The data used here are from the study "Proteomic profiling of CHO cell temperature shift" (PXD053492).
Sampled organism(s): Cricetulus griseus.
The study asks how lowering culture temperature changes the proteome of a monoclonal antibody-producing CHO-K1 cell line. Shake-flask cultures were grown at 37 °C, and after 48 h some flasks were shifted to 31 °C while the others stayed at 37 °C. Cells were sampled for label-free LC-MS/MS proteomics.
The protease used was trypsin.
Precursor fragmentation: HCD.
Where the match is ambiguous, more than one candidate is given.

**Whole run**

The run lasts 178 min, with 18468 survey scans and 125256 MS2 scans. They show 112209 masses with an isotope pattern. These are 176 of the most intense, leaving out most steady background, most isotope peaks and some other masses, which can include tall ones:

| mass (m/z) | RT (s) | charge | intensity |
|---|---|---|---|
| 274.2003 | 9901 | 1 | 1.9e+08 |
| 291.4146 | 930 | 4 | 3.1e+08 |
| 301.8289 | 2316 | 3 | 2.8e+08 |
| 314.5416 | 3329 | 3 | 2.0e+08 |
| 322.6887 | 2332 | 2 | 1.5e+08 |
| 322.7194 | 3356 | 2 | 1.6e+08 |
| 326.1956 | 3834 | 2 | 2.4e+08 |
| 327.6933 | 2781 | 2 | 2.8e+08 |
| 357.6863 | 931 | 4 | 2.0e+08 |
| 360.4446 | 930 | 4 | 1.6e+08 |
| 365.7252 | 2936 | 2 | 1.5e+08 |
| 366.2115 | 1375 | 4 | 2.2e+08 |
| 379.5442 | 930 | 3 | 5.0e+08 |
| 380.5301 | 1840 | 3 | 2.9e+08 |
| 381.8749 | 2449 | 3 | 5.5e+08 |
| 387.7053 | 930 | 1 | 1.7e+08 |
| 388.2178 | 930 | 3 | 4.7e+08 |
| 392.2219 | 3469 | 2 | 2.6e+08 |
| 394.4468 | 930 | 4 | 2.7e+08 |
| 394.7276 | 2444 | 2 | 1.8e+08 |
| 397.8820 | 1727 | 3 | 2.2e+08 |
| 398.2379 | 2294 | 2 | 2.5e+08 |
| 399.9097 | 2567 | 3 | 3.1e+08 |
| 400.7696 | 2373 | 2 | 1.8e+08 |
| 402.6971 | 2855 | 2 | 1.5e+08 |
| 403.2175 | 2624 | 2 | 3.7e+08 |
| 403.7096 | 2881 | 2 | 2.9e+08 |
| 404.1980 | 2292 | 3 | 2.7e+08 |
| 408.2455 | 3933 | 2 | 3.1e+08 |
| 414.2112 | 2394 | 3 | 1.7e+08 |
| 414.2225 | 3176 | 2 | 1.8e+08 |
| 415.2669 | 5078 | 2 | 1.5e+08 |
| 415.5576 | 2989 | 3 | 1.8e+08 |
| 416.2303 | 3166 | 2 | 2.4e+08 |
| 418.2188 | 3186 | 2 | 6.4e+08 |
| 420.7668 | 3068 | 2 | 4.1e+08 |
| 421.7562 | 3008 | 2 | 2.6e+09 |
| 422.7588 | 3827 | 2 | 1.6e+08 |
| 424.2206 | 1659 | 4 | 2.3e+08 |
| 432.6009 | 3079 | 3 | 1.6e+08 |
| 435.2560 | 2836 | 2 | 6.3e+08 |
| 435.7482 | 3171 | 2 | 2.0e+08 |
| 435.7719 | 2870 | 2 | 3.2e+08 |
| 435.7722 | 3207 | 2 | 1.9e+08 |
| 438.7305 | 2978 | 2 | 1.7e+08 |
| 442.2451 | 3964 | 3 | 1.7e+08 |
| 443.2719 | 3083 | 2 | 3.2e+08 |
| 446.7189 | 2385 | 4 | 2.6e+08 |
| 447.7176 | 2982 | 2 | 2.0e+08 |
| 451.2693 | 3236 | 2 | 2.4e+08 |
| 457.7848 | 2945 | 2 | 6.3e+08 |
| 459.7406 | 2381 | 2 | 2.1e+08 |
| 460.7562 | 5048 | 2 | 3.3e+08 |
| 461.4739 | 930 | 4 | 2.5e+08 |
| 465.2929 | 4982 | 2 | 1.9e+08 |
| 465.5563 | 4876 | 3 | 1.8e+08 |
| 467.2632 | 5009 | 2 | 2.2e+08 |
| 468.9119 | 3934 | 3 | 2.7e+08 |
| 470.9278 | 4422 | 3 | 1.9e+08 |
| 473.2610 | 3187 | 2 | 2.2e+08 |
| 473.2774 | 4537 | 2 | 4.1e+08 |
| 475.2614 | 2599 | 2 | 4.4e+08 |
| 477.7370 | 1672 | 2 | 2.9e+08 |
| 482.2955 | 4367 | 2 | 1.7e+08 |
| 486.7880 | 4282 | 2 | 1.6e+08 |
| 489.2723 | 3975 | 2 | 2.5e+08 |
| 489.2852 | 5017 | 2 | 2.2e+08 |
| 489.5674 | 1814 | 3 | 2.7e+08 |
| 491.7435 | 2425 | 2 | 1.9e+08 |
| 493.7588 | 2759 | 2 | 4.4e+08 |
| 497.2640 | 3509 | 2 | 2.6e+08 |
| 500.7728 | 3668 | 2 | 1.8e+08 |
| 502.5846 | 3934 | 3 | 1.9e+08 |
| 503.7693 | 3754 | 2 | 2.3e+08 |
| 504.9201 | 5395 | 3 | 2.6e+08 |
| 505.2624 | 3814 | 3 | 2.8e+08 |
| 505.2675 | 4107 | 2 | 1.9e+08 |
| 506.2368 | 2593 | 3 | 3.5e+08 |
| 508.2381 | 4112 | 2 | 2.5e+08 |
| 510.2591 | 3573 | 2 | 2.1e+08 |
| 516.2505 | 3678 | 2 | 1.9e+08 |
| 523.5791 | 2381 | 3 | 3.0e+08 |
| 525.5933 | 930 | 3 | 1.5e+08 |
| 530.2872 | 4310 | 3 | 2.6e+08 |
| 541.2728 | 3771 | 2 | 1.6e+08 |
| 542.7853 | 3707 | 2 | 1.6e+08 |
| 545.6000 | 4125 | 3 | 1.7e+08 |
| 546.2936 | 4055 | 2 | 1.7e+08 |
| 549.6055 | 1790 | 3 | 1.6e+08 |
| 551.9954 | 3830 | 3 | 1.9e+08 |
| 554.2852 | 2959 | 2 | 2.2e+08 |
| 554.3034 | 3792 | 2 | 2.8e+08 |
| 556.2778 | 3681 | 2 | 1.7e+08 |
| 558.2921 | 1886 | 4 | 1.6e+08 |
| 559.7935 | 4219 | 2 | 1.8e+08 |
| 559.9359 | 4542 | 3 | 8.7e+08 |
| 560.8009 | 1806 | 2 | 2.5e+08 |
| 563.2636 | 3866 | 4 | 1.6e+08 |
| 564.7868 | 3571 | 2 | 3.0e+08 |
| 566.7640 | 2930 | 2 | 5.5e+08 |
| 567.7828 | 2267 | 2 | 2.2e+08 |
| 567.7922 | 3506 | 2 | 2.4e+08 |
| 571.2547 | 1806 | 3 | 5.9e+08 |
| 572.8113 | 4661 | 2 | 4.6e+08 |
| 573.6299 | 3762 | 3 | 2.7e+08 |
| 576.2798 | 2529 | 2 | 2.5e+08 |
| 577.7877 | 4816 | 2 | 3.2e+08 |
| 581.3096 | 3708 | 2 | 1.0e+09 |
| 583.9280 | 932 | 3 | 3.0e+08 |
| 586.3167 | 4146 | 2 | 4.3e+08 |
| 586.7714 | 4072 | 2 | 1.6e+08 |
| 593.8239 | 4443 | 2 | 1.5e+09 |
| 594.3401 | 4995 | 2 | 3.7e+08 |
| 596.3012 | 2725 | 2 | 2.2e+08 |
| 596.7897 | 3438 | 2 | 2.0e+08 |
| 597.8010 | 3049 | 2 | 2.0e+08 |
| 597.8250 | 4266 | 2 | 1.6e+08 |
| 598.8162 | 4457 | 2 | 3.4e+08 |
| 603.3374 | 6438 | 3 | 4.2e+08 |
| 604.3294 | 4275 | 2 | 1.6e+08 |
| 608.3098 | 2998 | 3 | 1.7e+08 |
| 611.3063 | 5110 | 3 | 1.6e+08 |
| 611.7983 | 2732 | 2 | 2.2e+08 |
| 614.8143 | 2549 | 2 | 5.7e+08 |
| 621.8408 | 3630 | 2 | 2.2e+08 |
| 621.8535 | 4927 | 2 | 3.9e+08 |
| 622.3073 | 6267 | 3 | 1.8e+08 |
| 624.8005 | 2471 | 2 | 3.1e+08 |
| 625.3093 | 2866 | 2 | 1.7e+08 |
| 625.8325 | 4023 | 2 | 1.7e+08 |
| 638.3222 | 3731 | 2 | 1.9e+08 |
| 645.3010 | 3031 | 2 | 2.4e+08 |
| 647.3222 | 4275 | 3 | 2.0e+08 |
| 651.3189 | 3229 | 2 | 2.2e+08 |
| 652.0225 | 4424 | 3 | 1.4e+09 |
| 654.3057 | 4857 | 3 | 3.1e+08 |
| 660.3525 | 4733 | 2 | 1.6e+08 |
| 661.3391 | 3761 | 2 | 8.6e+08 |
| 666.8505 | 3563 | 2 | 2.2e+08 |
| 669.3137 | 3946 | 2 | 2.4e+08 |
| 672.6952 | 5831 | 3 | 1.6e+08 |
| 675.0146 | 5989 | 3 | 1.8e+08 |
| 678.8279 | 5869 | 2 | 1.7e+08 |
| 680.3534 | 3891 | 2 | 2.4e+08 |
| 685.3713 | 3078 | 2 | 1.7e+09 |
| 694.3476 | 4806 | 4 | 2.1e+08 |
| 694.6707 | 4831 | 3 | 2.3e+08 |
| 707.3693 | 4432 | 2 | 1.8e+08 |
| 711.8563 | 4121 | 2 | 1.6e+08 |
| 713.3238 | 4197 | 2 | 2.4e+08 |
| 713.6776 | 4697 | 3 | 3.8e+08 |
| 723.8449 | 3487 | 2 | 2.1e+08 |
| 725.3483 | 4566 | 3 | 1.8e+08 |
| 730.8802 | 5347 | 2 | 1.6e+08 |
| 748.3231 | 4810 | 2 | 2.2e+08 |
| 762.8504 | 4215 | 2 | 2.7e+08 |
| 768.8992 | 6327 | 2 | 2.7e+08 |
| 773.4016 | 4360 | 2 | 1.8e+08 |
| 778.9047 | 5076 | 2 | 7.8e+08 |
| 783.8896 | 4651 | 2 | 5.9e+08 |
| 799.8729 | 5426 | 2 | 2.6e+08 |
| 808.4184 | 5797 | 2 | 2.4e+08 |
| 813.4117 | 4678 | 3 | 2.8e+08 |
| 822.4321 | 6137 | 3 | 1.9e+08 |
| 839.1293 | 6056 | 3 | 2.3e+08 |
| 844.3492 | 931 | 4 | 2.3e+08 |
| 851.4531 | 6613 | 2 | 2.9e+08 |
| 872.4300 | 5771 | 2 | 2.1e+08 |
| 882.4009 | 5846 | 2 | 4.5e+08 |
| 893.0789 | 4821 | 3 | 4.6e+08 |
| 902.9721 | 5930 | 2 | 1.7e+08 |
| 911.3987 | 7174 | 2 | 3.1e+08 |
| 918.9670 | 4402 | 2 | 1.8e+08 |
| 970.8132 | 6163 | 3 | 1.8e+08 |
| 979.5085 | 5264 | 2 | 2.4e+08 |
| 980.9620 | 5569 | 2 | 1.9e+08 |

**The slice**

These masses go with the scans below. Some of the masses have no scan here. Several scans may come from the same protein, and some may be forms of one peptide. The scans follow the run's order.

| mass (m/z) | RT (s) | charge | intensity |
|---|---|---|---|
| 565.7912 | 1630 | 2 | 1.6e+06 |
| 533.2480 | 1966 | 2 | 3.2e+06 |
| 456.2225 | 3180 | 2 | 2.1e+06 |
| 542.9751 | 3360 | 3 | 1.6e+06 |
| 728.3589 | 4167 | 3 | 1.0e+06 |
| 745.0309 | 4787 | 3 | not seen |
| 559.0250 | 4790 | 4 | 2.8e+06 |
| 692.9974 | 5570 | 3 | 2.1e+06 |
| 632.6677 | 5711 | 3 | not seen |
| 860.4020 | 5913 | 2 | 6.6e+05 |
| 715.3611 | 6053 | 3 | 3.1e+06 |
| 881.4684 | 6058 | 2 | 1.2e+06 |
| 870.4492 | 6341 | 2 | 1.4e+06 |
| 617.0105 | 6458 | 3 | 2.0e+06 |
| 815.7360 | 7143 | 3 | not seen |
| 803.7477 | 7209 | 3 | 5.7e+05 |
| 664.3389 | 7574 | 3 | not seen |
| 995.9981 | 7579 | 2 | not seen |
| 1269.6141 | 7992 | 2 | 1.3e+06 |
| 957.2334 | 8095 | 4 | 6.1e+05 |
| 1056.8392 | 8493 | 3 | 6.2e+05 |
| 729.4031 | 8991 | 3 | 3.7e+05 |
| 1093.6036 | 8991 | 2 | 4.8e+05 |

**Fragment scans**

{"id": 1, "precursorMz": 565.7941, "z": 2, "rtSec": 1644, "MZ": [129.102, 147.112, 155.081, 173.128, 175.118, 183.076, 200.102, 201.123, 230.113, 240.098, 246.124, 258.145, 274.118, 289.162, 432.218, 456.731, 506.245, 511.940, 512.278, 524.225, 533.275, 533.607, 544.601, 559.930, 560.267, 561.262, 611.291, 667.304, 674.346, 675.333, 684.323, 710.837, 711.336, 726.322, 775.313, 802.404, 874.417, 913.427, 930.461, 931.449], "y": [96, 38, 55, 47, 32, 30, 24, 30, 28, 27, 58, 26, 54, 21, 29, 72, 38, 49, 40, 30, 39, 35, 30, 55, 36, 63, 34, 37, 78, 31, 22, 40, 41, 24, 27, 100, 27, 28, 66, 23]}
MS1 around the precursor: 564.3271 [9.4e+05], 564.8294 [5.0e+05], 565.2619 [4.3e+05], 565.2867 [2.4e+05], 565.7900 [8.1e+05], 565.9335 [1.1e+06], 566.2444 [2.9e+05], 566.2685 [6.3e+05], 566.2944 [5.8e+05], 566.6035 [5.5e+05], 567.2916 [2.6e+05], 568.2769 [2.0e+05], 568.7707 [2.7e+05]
Identified fragments: 173.128 a2; 175.118 y1; 201.123 b2; 432.218 y3; 456.731 y7-H2O^2+; 561.262 y4; 674.346 y5; 802.404 y6; 913.427 y7-NH3; 930.461 y7
Peptide matches:
1. VTQQLEQER	99%
Source protein: Charged multivesicular body protein 6 isoform X2 (Chmp6, A0A8C2N1A5)

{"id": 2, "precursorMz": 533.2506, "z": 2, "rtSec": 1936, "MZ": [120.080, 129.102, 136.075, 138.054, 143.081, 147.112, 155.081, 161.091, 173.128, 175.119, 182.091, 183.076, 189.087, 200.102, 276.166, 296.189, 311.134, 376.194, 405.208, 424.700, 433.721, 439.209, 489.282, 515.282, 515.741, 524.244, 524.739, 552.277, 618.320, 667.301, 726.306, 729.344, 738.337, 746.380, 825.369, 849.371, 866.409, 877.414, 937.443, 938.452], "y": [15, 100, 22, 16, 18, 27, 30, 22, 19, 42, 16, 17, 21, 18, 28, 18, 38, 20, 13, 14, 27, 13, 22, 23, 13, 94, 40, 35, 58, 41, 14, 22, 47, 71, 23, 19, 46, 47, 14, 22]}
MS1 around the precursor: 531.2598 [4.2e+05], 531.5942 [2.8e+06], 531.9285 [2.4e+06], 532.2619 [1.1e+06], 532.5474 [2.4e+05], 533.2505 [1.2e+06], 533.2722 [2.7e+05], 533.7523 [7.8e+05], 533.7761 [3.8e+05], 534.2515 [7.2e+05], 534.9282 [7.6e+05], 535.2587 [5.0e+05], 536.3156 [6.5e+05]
Identified fragments: 120.080 imm F; 175.119 y1; 182.091 b2-H2O; 183.076 b2-NH3; 200.102 b2; 276.166 y2; 311.134 b3-NH3; 405.208 y3; 424.700 y7-H2O^2+; 524.244 precursor-H2O^2+; 524.739 precursor-NH3^2+; 552.277 y4; 667.301 y5; 738.337 y6; 849.371 y7-NH3; 866.409 y7; 937.443 y8
Peptide matches:
1. QAQADFETR	99%
Source protein: ADP-ribosylation factor GTPase-activating protein 3 (Arfgap3, G3HXT1)

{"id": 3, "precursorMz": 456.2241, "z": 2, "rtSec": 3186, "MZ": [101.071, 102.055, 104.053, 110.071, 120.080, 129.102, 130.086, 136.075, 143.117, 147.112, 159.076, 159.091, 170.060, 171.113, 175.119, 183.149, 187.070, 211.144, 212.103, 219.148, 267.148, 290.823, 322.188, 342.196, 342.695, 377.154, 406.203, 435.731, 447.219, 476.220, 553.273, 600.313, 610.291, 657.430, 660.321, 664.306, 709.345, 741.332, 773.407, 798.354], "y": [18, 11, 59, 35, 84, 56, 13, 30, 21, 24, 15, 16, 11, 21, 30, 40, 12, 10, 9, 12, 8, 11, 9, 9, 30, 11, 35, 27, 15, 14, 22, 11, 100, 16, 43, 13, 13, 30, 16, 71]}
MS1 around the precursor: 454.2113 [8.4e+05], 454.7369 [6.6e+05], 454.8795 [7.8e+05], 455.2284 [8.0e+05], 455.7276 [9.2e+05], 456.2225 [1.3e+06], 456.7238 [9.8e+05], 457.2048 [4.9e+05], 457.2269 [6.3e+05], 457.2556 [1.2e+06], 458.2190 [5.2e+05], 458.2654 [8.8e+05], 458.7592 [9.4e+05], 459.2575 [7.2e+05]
Identified fragments: 104.053 imm M; 120.080 imm F; 143.117 a2; 171.113 b2; 175.119 y1; 406.203 y4; 447.219 precursor-H2O^2+; 553.273 y5; 610.291 y6; 741.332 y7; 798.354 y8
Peptide matches:
1. LGMGFGSSR	99%
Source protein: ADP-ribosylation factor GTPase-activating protein 3 (Arfgap3, G3HXT1)

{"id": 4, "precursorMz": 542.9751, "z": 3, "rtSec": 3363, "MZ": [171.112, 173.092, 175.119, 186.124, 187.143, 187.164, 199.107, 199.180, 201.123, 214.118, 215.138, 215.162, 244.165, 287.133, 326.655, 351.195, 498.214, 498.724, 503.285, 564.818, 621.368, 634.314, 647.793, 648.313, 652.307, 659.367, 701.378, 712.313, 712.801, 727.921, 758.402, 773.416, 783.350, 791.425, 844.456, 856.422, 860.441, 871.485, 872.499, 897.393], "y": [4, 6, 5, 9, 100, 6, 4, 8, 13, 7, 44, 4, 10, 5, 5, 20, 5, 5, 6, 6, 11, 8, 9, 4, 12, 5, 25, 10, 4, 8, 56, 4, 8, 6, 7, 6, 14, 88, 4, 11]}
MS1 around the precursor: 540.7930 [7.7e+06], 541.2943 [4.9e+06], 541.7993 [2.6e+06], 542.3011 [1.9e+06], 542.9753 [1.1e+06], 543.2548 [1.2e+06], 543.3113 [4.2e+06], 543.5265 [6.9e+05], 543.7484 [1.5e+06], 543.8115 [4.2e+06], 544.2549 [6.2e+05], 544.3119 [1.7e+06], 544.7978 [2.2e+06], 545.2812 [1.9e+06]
Identified fragments: 173.092 b2; 186.124 y2-H2O; 287.133 b3; 564.818 y12^2+; 621.368 y13^2+; 659.367 y7; 727.921 y15^2+
Peptide matches:
1. TANVLGAVNKPLSSAGK	90%
Source protein: Sister chromatid cohesion protein PDS5-like B (I79_011831, G3HM82)

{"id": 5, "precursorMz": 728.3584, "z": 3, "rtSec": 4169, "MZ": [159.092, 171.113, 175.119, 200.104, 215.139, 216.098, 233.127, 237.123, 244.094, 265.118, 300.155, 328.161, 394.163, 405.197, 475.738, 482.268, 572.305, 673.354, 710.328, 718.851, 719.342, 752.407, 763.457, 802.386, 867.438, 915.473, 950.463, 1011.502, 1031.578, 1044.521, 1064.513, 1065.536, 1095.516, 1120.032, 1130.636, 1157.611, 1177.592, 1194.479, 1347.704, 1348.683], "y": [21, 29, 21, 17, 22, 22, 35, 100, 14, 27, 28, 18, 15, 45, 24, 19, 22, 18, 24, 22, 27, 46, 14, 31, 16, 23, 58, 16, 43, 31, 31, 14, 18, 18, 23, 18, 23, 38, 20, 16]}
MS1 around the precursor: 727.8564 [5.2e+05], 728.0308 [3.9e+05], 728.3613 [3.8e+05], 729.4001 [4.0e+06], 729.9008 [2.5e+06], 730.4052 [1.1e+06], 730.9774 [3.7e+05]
Identified fragments: 233.127 y4-NH3^2+; 237.123 a2; 265.118 b2; 394.163 b3; 475.738 y8^2+; 482.268 y4; 950.463 y8; 1064.513 y9; 1177.592 y10; 1347.704 y12
Peptide matches:
1. TYEVN[Deamidated]EVGILNPNEQPTHK	55%
2. TYEVNEVGILNPNEQPTHK with an M+1 precursor	35%
Source protein: Translation factor Guf1 (Guf1, A0A061IQ83)

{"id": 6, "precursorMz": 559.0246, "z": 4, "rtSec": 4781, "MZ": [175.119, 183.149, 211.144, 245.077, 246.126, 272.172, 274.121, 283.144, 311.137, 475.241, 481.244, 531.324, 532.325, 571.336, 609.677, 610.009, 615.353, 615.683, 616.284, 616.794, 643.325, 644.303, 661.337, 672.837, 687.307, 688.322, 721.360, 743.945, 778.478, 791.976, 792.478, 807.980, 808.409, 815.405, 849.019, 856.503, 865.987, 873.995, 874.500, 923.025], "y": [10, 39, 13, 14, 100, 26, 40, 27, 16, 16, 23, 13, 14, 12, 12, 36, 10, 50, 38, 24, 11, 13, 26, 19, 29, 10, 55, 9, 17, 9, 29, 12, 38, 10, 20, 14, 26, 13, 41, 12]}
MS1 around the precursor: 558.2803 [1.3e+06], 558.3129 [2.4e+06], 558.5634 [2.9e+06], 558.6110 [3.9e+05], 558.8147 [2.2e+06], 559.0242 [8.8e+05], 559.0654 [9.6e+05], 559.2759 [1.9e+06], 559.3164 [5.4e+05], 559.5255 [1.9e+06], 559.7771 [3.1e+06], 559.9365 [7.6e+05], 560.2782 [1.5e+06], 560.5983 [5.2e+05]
Identified fragments: 175.119 y1; 311.137 b3-NH3; 475.241 y3; 481.244 y12^3+; 616.284 y10^2+; 643.325 b6-H2O; 644.303 b6-NH3; 661.337 b6; 672.837 y11^2+; 721.360 y12^2+; 815.405 y6
Peptide matches:
1. QAQYLGMPIDGPFKPDHYR	90%
Source protein: Adenosylhomocysteinase (Ahcy, G3HAN8)

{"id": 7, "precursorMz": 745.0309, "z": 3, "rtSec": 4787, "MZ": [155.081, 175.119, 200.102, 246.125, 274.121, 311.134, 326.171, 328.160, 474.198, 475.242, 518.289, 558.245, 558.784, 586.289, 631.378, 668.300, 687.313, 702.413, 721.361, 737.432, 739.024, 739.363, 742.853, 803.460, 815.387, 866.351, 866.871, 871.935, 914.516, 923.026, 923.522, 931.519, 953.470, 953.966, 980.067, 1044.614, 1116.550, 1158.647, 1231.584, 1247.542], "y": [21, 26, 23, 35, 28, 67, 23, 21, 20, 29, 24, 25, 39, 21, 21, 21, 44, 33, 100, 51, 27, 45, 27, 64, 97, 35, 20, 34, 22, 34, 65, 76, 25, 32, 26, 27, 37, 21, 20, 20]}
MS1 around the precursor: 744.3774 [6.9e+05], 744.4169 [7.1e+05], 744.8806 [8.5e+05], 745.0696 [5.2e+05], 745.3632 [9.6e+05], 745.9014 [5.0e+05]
Same neutral mass as scan 6, in a different charge state and at about the same time. Recurring here: scan 6's y1, y3 and y12^2+.
Identified fragments: 155.081 internal GP; 175.119 y1; 200.102 b2; 311.134 b3-NH3; 326.171 internal PID; 328.160 b3; 474.198 b4-NH3; 475.242 y3; 558.784 y9^2+; 586.289 b5-H2O; 687.313 y5; 721.361 y12^2+; 739.024 precursor-H2O^3+; 739.363 precursor-NH3^3+; 815.387 y14^2+; 871.935 y15^2+; 953.470 y16^2+; 953.966 y16^2+ iso1; 1116.550 y9; 1231.584 y10
Peptide matches:
1. QAQYLGMPIDGPFKPDHYR	99%
Source protein: Adenosylhomocysteinase (Ahcy, G3HAN8)

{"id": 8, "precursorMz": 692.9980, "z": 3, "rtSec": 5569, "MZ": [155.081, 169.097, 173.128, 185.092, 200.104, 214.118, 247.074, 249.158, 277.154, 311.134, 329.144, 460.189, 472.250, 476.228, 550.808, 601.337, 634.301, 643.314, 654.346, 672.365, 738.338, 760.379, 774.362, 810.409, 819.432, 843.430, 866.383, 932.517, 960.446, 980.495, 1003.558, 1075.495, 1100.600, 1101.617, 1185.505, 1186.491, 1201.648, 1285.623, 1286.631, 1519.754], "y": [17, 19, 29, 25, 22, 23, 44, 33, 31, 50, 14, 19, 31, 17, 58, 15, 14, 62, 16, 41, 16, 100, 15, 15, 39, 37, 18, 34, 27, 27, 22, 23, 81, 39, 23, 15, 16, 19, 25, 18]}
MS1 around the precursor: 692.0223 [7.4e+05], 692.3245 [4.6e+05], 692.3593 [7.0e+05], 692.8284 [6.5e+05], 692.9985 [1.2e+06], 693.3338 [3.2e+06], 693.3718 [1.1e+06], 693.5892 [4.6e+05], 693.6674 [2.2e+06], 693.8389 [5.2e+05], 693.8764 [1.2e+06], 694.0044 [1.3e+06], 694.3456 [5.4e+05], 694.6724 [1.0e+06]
Relative to scan 7, the neutral mass is about 156.10 Da lighter. The peaks in common include scan 7's b2. Moved by the same mass, divided by the ion's charge: that scan's y9 to 960.446 (y8 here), y10 to 1075.495 (y9 here), y12^2+ to 643.314 (y11^2+ here).
Identified fragments: 200.104 b2; 311.134 b3-NH3; 634.301 y11-H2O^2+; 643.314 y11^2+; 774.362 b7-H2O; 960.446 y8; 1075.495 y9; 1285.623 y11; 1286.631 y11 iso1
Peptide matches:
1. QAQYLGMPIDGPFKPDHY	60%
Source protein: Adenosylhomocysteinase (Ahcy, G3HAN8), if the peptide is right

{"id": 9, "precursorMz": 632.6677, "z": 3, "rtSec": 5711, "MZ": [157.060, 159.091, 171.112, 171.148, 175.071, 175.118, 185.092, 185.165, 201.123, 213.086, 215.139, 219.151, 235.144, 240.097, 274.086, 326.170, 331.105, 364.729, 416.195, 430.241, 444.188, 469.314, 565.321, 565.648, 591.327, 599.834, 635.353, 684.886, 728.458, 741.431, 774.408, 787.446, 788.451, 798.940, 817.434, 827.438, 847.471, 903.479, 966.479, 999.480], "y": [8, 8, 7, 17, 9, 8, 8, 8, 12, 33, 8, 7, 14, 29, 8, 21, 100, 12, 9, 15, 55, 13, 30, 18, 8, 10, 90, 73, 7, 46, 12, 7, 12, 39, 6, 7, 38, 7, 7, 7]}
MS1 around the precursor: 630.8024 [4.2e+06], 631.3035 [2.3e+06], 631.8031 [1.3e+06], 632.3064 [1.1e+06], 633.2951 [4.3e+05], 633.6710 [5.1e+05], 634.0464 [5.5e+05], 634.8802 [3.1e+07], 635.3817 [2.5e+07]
Identified fragments: 171.112 internal VA; 175.071 a2; 175.118 y1; 185.092 internal DP-CO; 213.086 internal DP; 326.170 internal PDL; 364.729 y6^2+; 591.327 y10-NH3^2+; 599.834 y10^2+; 635.353 y11^2+; 684.886 y12^2+; 728.458 y6; 741.431 y13^2+; 798.940 y14^2+; 847.471 y15^2+
Peptide matches:
1. SDPDLVAQNIDAVLNRR	99%
Source protein: Nuclear RNA export factor 1 (H671_3g9643, G3II27)

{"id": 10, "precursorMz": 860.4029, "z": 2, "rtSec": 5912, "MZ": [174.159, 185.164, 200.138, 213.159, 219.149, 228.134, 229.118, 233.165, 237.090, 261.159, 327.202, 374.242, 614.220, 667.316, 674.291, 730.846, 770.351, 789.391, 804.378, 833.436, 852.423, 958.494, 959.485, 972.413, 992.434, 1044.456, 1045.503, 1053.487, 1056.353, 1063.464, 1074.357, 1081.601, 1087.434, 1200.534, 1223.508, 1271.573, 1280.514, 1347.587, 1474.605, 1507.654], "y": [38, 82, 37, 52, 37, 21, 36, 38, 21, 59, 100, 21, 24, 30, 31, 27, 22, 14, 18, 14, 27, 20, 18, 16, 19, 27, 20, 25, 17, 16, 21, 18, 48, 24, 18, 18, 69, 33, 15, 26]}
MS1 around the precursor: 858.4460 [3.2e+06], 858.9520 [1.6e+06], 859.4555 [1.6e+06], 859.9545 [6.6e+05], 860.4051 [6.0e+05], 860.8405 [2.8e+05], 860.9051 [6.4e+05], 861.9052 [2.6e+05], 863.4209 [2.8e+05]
Identified fragments: 185.164 a2; 213.159 b2; 237.090 y2; 327.202 b3; 667.316 y6; 804.378 y7; 992.434 y9; 1053.487 b10; 1063.464 y10; 1223.508 y11; 1280.514 y12; 1507.654 y14
Peptide matches:
1. LVNLGC[Carbamidomethyl]AMGHPSFVMS	99%
Source protein: Adenosylhomocysteinase (Ahcy, G3HAN8)

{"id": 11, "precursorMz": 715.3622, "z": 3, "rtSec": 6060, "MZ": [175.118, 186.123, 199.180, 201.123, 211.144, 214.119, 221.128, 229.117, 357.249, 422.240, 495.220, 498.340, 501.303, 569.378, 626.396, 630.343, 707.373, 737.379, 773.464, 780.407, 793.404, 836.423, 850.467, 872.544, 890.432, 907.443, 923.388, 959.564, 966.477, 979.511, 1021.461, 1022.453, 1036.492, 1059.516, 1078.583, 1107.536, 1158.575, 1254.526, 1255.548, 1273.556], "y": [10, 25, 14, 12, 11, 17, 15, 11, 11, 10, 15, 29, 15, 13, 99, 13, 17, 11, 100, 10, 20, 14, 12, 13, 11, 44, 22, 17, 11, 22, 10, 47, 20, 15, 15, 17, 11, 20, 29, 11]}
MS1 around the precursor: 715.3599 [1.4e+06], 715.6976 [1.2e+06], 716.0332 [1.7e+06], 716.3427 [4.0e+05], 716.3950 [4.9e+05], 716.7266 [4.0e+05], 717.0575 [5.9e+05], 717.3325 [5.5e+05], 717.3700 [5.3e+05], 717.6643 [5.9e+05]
Identified fragments: 175.118 y1; 186.123 a2; 201.123 internal EV-CO; 211.144 internal PI; 214.119 b2; 229.117 internal EV; 498.340 y4; 569.378 y5; 626.396 y6; 773.464 y7; 872.544 y8; 907.443 y17-H2O^2+; 923.388 b9; 959.564 y9; 1022.453 b10; 1254.526 b12-H2O
Peptide matches:
1. NVVGDHGDEVYSVFGAPILR	99%
Source protein: a variant or close relative of Liver carboxylesterase 1-like protein (H671_3g9583, A0A061IFE2)

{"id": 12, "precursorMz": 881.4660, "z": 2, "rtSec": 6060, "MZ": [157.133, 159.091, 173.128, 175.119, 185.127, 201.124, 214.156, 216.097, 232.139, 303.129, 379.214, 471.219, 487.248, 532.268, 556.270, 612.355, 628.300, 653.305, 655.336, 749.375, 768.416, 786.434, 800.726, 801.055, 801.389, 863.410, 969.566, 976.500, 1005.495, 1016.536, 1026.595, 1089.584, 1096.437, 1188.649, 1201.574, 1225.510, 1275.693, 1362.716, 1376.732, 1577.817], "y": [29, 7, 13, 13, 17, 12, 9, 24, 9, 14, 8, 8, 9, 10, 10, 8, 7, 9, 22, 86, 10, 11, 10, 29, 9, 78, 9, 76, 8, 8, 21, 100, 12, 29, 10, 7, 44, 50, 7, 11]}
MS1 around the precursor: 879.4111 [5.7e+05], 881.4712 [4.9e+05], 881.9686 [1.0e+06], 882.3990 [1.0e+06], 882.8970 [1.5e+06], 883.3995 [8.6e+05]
Identified fragments: 157.133 a2; 173.128 internal IS-CO; 175.119 y1; 185.127 b2; 201.124 internal IS; 216.097 internal SQ; 232.139 y2; 303.129 internal SQS; 379.214 y3; 487.248 b5; 556.270 b6-H2O; 655.336 b7-H2O; 749.375 y6; 768.416 b8-H2O; 786.434 b8; 863.410 y7; 976.500 y8; 1089.584 y9; 1188.649 y10; 1275.693 y11; 1362.716 y12; 1577.817 y14
Peptide matches:
1. AISQSSVILNPC[Carbamidomethyl]LFGR	99%
Source protein: Liver carboxylesterase 1-like protein (H671_3g9583, A0A061IFE2)

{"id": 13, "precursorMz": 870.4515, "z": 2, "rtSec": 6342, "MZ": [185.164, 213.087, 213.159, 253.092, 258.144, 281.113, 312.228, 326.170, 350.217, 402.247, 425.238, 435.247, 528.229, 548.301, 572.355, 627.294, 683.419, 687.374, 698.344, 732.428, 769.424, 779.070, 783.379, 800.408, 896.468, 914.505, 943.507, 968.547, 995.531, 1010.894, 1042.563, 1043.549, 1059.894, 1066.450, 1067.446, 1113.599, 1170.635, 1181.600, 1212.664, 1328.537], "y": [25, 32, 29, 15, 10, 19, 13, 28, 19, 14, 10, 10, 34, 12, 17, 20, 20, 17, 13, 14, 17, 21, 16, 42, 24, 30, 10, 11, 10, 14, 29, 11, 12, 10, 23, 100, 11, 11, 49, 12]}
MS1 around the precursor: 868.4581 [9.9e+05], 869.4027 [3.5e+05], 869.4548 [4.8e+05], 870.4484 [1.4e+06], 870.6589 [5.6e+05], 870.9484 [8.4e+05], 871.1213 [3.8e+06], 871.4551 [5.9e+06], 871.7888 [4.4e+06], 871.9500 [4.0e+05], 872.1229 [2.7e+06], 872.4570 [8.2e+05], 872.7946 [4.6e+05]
Identified fragments: 213.087 internal DP; 326.170 internal PDL; 402.247 y3; 425.238 internal PDLV; 528.229 b5; 548.301 y10-H2O^2+; 572.355 y5; 627.294 b6; 687.374 y6; 698.344 b7; 769.424 y14^2+; 914.505 y8; 1042.563 y9; 1113.599 y10; 1212.664 y11
Peptide matches:
1. SDPDLVAQNIDAVLNR	99%
Source protein: Nuclear RNA export factor 1 (H671_3g9643, G3II27)
Probable co-eluting peptide: VIHDNFGIVEGLM[Oxidation]TTVHAITATQK (3+, m/z 871.12): 213.159 b2; 350.217 b3; 732.428 y7; 783.379 b7; 896.468 b8; 968.547 y9; 995.531 b9; 1181.600 b11

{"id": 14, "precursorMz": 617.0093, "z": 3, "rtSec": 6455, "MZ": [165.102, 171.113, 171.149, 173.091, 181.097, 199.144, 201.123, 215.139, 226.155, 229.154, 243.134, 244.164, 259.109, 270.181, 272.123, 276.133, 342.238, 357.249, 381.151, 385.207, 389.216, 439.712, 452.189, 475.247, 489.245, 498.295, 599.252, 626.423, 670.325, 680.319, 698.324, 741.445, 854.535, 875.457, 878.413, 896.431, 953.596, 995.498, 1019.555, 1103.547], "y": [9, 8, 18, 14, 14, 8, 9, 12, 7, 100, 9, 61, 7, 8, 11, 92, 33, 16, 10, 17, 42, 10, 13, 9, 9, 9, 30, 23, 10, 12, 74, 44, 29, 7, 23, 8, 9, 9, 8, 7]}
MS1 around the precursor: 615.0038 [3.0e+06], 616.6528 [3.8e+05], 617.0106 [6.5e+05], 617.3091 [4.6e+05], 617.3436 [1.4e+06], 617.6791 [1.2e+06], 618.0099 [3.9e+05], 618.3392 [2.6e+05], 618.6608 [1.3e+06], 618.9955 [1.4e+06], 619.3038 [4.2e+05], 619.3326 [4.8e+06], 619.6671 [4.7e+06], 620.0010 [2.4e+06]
Identified fragments: 201.123 internal TV; 226.155 y2-H2O; 244.164 y2; 270.181 internal GVL; 272.123 internal DGV; 357.249 y3; 381.151 b3; 385.207 internal VLDG; 439.712 b8-H2O^2+; 452.189 b4; 489.245 b9-H2O^2+; 599.252 b5; 626.423 y6; 670.325 a6; 680.319 b6-H2O; 698.324 b6; 741.445 y7; 854.535 y8; 878.413 b8-H2O; 896.431 b8; 953.596 y9; 995.498 b9
Peptide matches:
1. ENHAFVPTVLDGVLLPK	99%
Source protein: Liver carboxylesterase 1-like protein (H671_3g9583, A0A061IFE2)

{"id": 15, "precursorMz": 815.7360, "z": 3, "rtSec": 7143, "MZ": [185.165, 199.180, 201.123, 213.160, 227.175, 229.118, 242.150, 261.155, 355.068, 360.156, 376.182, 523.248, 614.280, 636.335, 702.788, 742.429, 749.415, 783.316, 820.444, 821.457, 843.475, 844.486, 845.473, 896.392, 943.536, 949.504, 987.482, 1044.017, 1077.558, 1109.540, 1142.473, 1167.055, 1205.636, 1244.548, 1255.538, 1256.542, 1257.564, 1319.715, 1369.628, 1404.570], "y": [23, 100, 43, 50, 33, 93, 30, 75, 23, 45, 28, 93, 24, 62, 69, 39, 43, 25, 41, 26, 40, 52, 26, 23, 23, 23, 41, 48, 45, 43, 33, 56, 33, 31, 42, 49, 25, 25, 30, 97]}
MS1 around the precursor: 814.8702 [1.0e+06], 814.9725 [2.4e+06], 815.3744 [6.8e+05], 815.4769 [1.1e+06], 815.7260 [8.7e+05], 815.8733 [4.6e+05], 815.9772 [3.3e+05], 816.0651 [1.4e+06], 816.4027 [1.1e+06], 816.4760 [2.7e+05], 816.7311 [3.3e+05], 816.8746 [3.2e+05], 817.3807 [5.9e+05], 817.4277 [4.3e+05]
Identified fragments: 201.123 a2; 229.118 b2; 261.155 y2; 360.156 b3; 376.182 y3; 523.248 y4; 636.335 y5; 749.415 y6; 820.444 y7; 949.504 y8; 1077.558 y9; 1142.473 b9; 1255.538 b10; 1256.542 b10 iso1
Peptide matches:
1. IDMLEC[Carbamidomethyl]DHQLIQEALIFDNK	90%
Source protein: Actinin, alpha 1 (Actn1, A0A8C2M8H1)

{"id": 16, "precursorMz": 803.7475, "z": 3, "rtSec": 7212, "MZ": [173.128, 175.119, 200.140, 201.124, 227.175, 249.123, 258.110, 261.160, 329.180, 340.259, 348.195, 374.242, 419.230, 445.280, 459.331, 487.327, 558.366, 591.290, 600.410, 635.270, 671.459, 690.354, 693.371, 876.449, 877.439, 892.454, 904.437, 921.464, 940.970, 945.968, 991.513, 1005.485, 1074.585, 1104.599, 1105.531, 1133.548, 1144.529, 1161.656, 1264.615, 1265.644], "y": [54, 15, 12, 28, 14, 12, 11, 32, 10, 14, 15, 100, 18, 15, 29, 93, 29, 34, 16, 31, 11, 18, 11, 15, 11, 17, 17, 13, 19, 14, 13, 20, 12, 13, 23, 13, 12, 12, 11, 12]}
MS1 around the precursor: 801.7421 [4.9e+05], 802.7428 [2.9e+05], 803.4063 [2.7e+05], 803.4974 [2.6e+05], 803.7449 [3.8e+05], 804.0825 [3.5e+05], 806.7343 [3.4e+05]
Identified fragments: 175.119 y1; 249.123 b2; 348.195 b3; 419.230 b4; 892.454 y7; 945.968 y17^2+; 991.513 y8; 1104.599 y9; 1264.615 y10
Peptide matches:
1. TFVAVPASNSGLC[Carbamidomethyl]IVNDELFVR with an M+1 precursor	90%
Source protein: Nuclear RNA export factor 1 (H671_3g9643, G3II27)

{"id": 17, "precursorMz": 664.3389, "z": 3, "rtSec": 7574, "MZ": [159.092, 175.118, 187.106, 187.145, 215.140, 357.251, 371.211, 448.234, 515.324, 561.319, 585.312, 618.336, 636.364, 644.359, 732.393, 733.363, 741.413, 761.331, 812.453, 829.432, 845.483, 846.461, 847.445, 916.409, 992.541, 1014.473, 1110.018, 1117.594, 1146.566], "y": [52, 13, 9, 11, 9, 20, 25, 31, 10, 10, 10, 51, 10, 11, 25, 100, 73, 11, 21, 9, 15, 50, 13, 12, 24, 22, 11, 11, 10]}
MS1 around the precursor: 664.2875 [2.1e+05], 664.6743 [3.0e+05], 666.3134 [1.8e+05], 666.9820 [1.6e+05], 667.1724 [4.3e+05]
Identified fragments: 175.118 y1; 187.145 internal TL-CO; 215.140 internal TL; 448.234 y3; 561.319 y4; 618.336 y5; 733.363 y6; 761.331 b7; 829.432 y7-NH3; 846.461 y7; 1014.473 b10-H2O; 1117.594 y10
Peptide matches:
1. LSSQEESIGTLLDGIIC[Carbamidomethyl]R	90%
Source protein: EKC/KEOPS complex subunit TPRKB (H671_8g19559, A0A061HZ40)

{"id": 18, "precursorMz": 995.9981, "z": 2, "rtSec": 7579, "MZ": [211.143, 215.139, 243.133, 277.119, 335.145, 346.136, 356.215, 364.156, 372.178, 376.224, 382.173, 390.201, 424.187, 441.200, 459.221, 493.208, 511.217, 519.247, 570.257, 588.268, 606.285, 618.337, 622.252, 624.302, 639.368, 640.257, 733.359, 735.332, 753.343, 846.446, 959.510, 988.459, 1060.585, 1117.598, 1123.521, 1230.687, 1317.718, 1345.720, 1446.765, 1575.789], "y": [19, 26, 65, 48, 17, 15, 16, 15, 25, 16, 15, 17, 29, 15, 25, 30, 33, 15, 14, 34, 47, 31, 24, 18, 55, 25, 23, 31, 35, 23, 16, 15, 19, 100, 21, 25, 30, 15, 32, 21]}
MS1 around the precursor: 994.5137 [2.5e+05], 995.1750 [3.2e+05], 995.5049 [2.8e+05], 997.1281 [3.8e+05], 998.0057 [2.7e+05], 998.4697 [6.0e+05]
Same neutral mass as scan 17, in a different charge state and at about the same time. Shared peaks include scan 17's y5, y6, y7 and y10.
Identified fragments: 335.145 y2; 618.337 y5; 733.359 y6; 846.446 y7; 1060.585 y9; 1117.598 y10; 1230.687 y11; 1317.718 y12; 1446.765 y13; 1575.789 y14
Peptide matches:
1. LSSQEESIGTLLDGIIC[Carbamidomethyl]R	90%
Source protein: EKC/KEOPS complex subunit TPRKB (H671_8g19559, A0A061HZ40)

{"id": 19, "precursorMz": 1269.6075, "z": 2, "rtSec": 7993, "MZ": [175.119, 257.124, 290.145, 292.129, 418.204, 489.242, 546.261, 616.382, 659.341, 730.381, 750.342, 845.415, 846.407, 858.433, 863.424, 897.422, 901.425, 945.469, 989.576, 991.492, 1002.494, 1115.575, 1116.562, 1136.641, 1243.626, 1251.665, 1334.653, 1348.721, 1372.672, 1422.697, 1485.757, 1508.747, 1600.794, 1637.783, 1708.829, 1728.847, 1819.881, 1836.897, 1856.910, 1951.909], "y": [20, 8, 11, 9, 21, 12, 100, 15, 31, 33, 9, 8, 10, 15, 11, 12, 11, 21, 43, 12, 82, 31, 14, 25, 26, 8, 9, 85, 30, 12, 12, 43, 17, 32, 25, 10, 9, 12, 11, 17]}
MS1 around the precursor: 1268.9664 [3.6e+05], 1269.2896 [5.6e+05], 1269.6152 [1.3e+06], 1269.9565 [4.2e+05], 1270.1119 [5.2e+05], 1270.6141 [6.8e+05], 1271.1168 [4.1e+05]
Identified fragments: 175.119 y1; 616.382 y5; 846.407 y14-NH3^2+; 901.425 b9; 989.576 y8; 1136.641 y9; 1251.665 y10; 1348.721 y11; 1508.747 y12; 1637.783 y13; 1708.829 y14; 1819.881 y15-NH3; 1836.897 y15; 1951.909 y16
Peptide matches:
1. SLADSLDQAEC[Carbamidomethyl]PDFPYLNTLLR	99%
Source protein: Exosome complex exonuclease RRP44 (A0A8C2MWB4)
Probable co-eluting peptide: YQTTQQLQTLEQQSASLQQDIEQLGSQAIGAQDR (3+, m/z 1268.95): 290.145 y2; 292.129 b2; 418.204 y3; 489.242 y4; 546.261 y5; 659.341 y6; 730.381 y7; 750.342 b6; 863.424 b7; 945.469 y9; 1002.494 y10; 1115.575 y11; 1243.626 y12; 1334.653 b11; 1372.672 y13; 1485.757 y14; 1600.794 y15; 1728.847 y16; 1856.910 y17

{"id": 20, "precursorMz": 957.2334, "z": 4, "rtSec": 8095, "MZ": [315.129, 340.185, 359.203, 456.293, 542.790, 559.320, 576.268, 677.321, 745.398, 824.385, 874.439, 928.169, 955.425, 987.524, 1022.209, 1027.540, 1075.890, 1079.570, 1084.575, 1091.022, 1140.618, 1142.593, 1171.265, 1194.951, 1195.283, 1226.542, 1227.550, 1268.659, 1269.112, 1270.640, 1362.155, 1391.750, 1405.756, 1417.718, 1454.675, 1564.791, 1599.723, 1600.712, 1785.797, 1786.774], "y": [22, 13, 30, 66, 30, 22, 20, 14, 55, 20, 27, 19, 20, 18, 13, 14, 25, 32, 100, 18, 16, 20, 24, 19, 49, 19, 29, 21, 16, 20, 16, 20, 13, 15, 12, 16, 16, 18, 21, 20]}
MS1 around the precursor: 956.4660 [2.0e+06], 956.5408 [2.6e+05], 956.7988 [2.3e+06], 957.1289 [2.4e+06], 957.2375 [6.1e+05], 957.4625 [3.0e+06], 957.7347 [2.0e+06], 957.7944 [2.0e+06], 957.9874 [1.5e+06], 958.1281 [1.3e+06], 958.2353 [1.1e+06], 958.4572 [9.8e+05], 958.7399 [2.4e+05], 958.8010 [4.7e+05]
Identified fragments: 315.129 b3; 456.293 y4; 1022.209 y26^3+; 1027.540 y9; 1079.570 y19^2+; 1140.618 y10; 1171.265 y30^3+; 1194.951 y31^3+; 1195.283 y31^3+ iso1; 1268.659 y11; 1270.640 b22-H2O^2+; 1405.756 y12
Peptide matches:
1. DQASSLC[Carbamidomethyl]PWPHYLLPDTNVLLHQIDVLEDPAIR	90%
Source protein: Exosome complex exonuclease RRP44 (A0A8C2MWB4)

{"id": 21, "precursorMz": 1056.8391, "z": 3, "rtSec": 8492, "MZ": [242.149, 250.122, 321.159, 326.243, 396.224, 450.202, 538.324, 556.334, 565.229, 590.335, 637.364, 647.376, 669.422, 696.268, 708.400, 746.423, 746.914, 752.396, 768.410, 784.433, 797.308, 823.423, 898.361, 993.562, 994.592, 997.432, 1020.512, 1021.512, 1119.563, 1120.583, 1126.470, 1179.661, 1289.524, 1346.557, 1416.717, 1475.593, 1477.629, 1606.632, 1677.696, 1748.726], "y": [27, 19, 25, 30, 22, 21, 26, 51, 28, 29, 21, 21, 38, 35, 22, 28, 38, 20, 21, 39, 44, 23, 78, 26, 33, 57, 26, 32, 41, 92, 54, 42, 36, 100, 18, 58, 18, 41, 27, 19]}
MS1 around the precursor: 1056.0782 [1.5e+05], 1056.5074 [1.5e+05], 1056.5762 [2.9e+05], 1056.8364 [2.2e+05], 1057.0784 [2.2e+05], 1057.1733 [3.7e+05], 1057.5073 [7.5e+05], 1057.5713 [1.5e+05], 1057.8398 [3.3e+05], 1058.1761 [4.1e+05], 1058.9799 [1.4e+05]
Identified fragments: 242.149 internal LQ; 250.122 y2; 321.159 y3; 326.243 b3; 396.224 internal PINA; 450.202 y4; 538.324 b5-H2O; 556.334 b5; 565.229 y5; 637.364 internal PINALQ; 669.422 b6; 696.268 y6; 784.433 b7; 797.308 y7; 898.361 y8; 994.592 b9; 997.432 y9; 1126.470 y10; 1179.661 b11; 1289.524 y11; 1346.557 y12; 1475.593 y13; 1606.632 y14; 1677.696 y15; 1748.726 y16
Peptide matches:
1. VIITEIDPINALQAAMEGYEVTTMDEACK	99%
Source protein: Adenosylhomocysteinase (Ahcy, G3HAN8)

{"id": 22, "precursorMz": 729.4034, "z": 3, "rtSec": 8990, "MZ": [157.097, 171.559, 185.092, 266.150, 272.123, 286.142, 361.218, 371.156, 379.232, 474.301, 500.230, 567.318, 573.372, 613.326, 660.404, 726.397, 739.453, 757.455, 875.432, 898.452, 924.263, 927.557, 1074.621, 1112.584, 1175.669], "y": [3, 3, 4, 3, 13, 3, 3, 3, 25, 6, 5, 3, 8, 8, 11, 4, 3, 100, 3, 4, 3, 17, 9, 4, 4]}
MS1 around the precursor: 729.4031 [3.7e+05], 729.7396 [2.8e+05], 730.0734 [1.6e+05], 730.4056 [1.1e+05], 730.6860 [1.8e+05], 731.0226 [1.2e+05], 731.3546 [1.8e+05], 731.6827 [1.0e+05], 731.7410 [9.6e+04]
Identified fragments: 157.097 internal GV; 185.092 internal PS; 272.123 b3; 361.218 y3; 379.232 y7^2+; 474.301 y4; 500.230 b5; 573.372 y5; 613.326 b6; 660.404 y6; 726.397 b7; 739.453 y7-H2O; 757.455 y7; 898.452 b9; 927.557 y9; 1074.621 y10; 1112.584 b11; 1175.669 y11
Peptide matches:
1. DGVLDILGDLTFGIPSVIVSR	99%
Source protein: a variant or close relative of Liver carboxylesterase 1-like protein (H671_3g9583, A0A061IFE2)

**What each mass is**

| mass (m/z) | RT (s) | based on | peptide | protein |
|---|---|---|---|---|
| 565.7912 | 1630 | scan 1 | VTQQLEQER | Chmp6 |
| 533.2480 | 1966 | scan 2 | QAQADFETR | Arfgap3 |
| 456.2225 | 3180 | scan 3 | LGMGFGSSR | Arfgap3 |
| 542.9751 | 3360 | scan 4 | TANVLGAVNKPLSSAGK | Sister chromatid cohesion protein PDS5-like B (G3HM82) |
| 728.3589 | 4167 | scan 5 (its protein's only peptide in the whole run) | TYEVN[Deamidated]EVGILNPNEQPTHK (uncertain) | Guf1 (rests on one peptide) |
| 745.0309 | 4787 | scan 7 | QAQYLGMPIDGPFKPDHYR | Ahcy |
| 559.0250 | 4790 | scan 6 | QAQYLGMPIDGPFKPDHYR | Ahcy |
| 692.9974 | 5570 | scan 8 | QAQYLGMPIDGPFKPDHY (uncertain) | Ahcy, if the peptide is right |
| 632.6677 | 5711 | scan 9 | SDPDLVAQNIDAVLNRR | Nuclear RNA export factor 1 (G3II27) |
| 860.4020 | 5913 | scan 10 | LVNLGC[Carbamidomethyl]AMGHPSFVMS | Ahcy |
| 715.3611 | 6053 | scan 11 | NVVGDHGDEVYSVFGAPILR | a variant or close relative of Liver carboxylesterase 1-like protein (A0A061IFE2) |
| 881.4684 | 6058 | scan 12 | AISQSSVILNPC[Carbamidomethyl]LFGR | Liver carboxylesterase 1-like protein (A0A061IFE2) |
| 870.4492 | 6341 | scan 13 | SDPDLVAQNIDAVLNR | Nuclear RNA export factor 1 (G3II27) |
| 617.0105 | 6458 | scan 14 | ENHAFVPTVLDGVLLPK | Liver carboxylesterase 1-like protein (A0A061IFE2) |
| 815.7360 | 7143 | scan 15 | IDMLEC[Carbamidomethyl]DHQLIQEALIFDNK | Actn1 |
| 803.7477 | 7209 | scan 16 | TFVAVPASNSGLC[Carbamidomethyl]IVNDELFVR with an M+1 precursor | Nuclear RNA export factor 1 (G3II27) |
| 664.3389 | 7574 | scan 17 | LSSQEESIGTLLDGIIC[Carbamidomethyl]R | EKC/KEOPS complex subunit TPRKB (A0A061HZ40) |
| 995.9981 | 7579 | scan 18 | LSSQEESIGTLLDGIIC[Carbamidomethyl]R | EKC/KEOPS complex subunit TPRKB (A0A061HZ40) |
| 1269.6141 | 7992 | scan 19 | SLADSLDQAEC[Carbamidomethyl]PDFPYLNTLLR | Exosome complex exonuclease RRP44 (A0A8C2MWB4) |
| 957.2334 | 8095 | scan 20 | DQASSLC[Carbamidomethyl]PWPHYLLPDTNVLLHQIDVLEDPAIR | Exosome complex exonuclease RRP44 (A0A8C2MWB4) |
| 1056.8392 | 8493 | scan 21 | VIITEIDPINALQAAMEGYEVTTMDEACK | Ahcy |
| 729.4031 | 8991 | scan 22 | DGVLDILGDLTFGIPSVIVSR | a variant or close relative of Liver carboxylesterase 1-like protein (A0A061IFE2) |
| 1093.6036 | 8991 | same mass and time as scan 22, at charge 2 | DGVLDILGDLTFGIPSVIVSR | a variant or close relative of Liver carboxylesterase 1-like protein (A0A061IFE2) |

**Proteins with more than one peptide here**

- Scans 2 and 3: 2 peptides of ADP-ribosylation factor GTPase-activating protein 3 (Arfgap3, G3HXT1). These scans cover residues 305-313 and 437-445 of its 517 residues.
- Scans 6, 7, 10 and 21: 3 peptides of Adenosylhomocysteinase (Ahcy, G3HAN8). These scans cover residues 239-267, 344-359 and 413-431 of its 432 residues. Scan 8 may belong here too.
- Scans 9, 13 and 16: 3 peptides of Nuclear RNA export factor 1 (H671_3g9643, G3II27). These scans cover residues 236-252 and 518-539 of its 621 residues.
- Scans 11, 12, 14 and 22: 4 peptides of Liver carboxylesterase 1-like protein (H671_3g9583, A0A061IFE2) or of its close relatives.
- Scans 19 and 20: 2 peptides of Exosome complex exonuclease RRP44 (A0A8C2MWB4). These scans cover residues 54-86 and 720-741 of its 958 residues.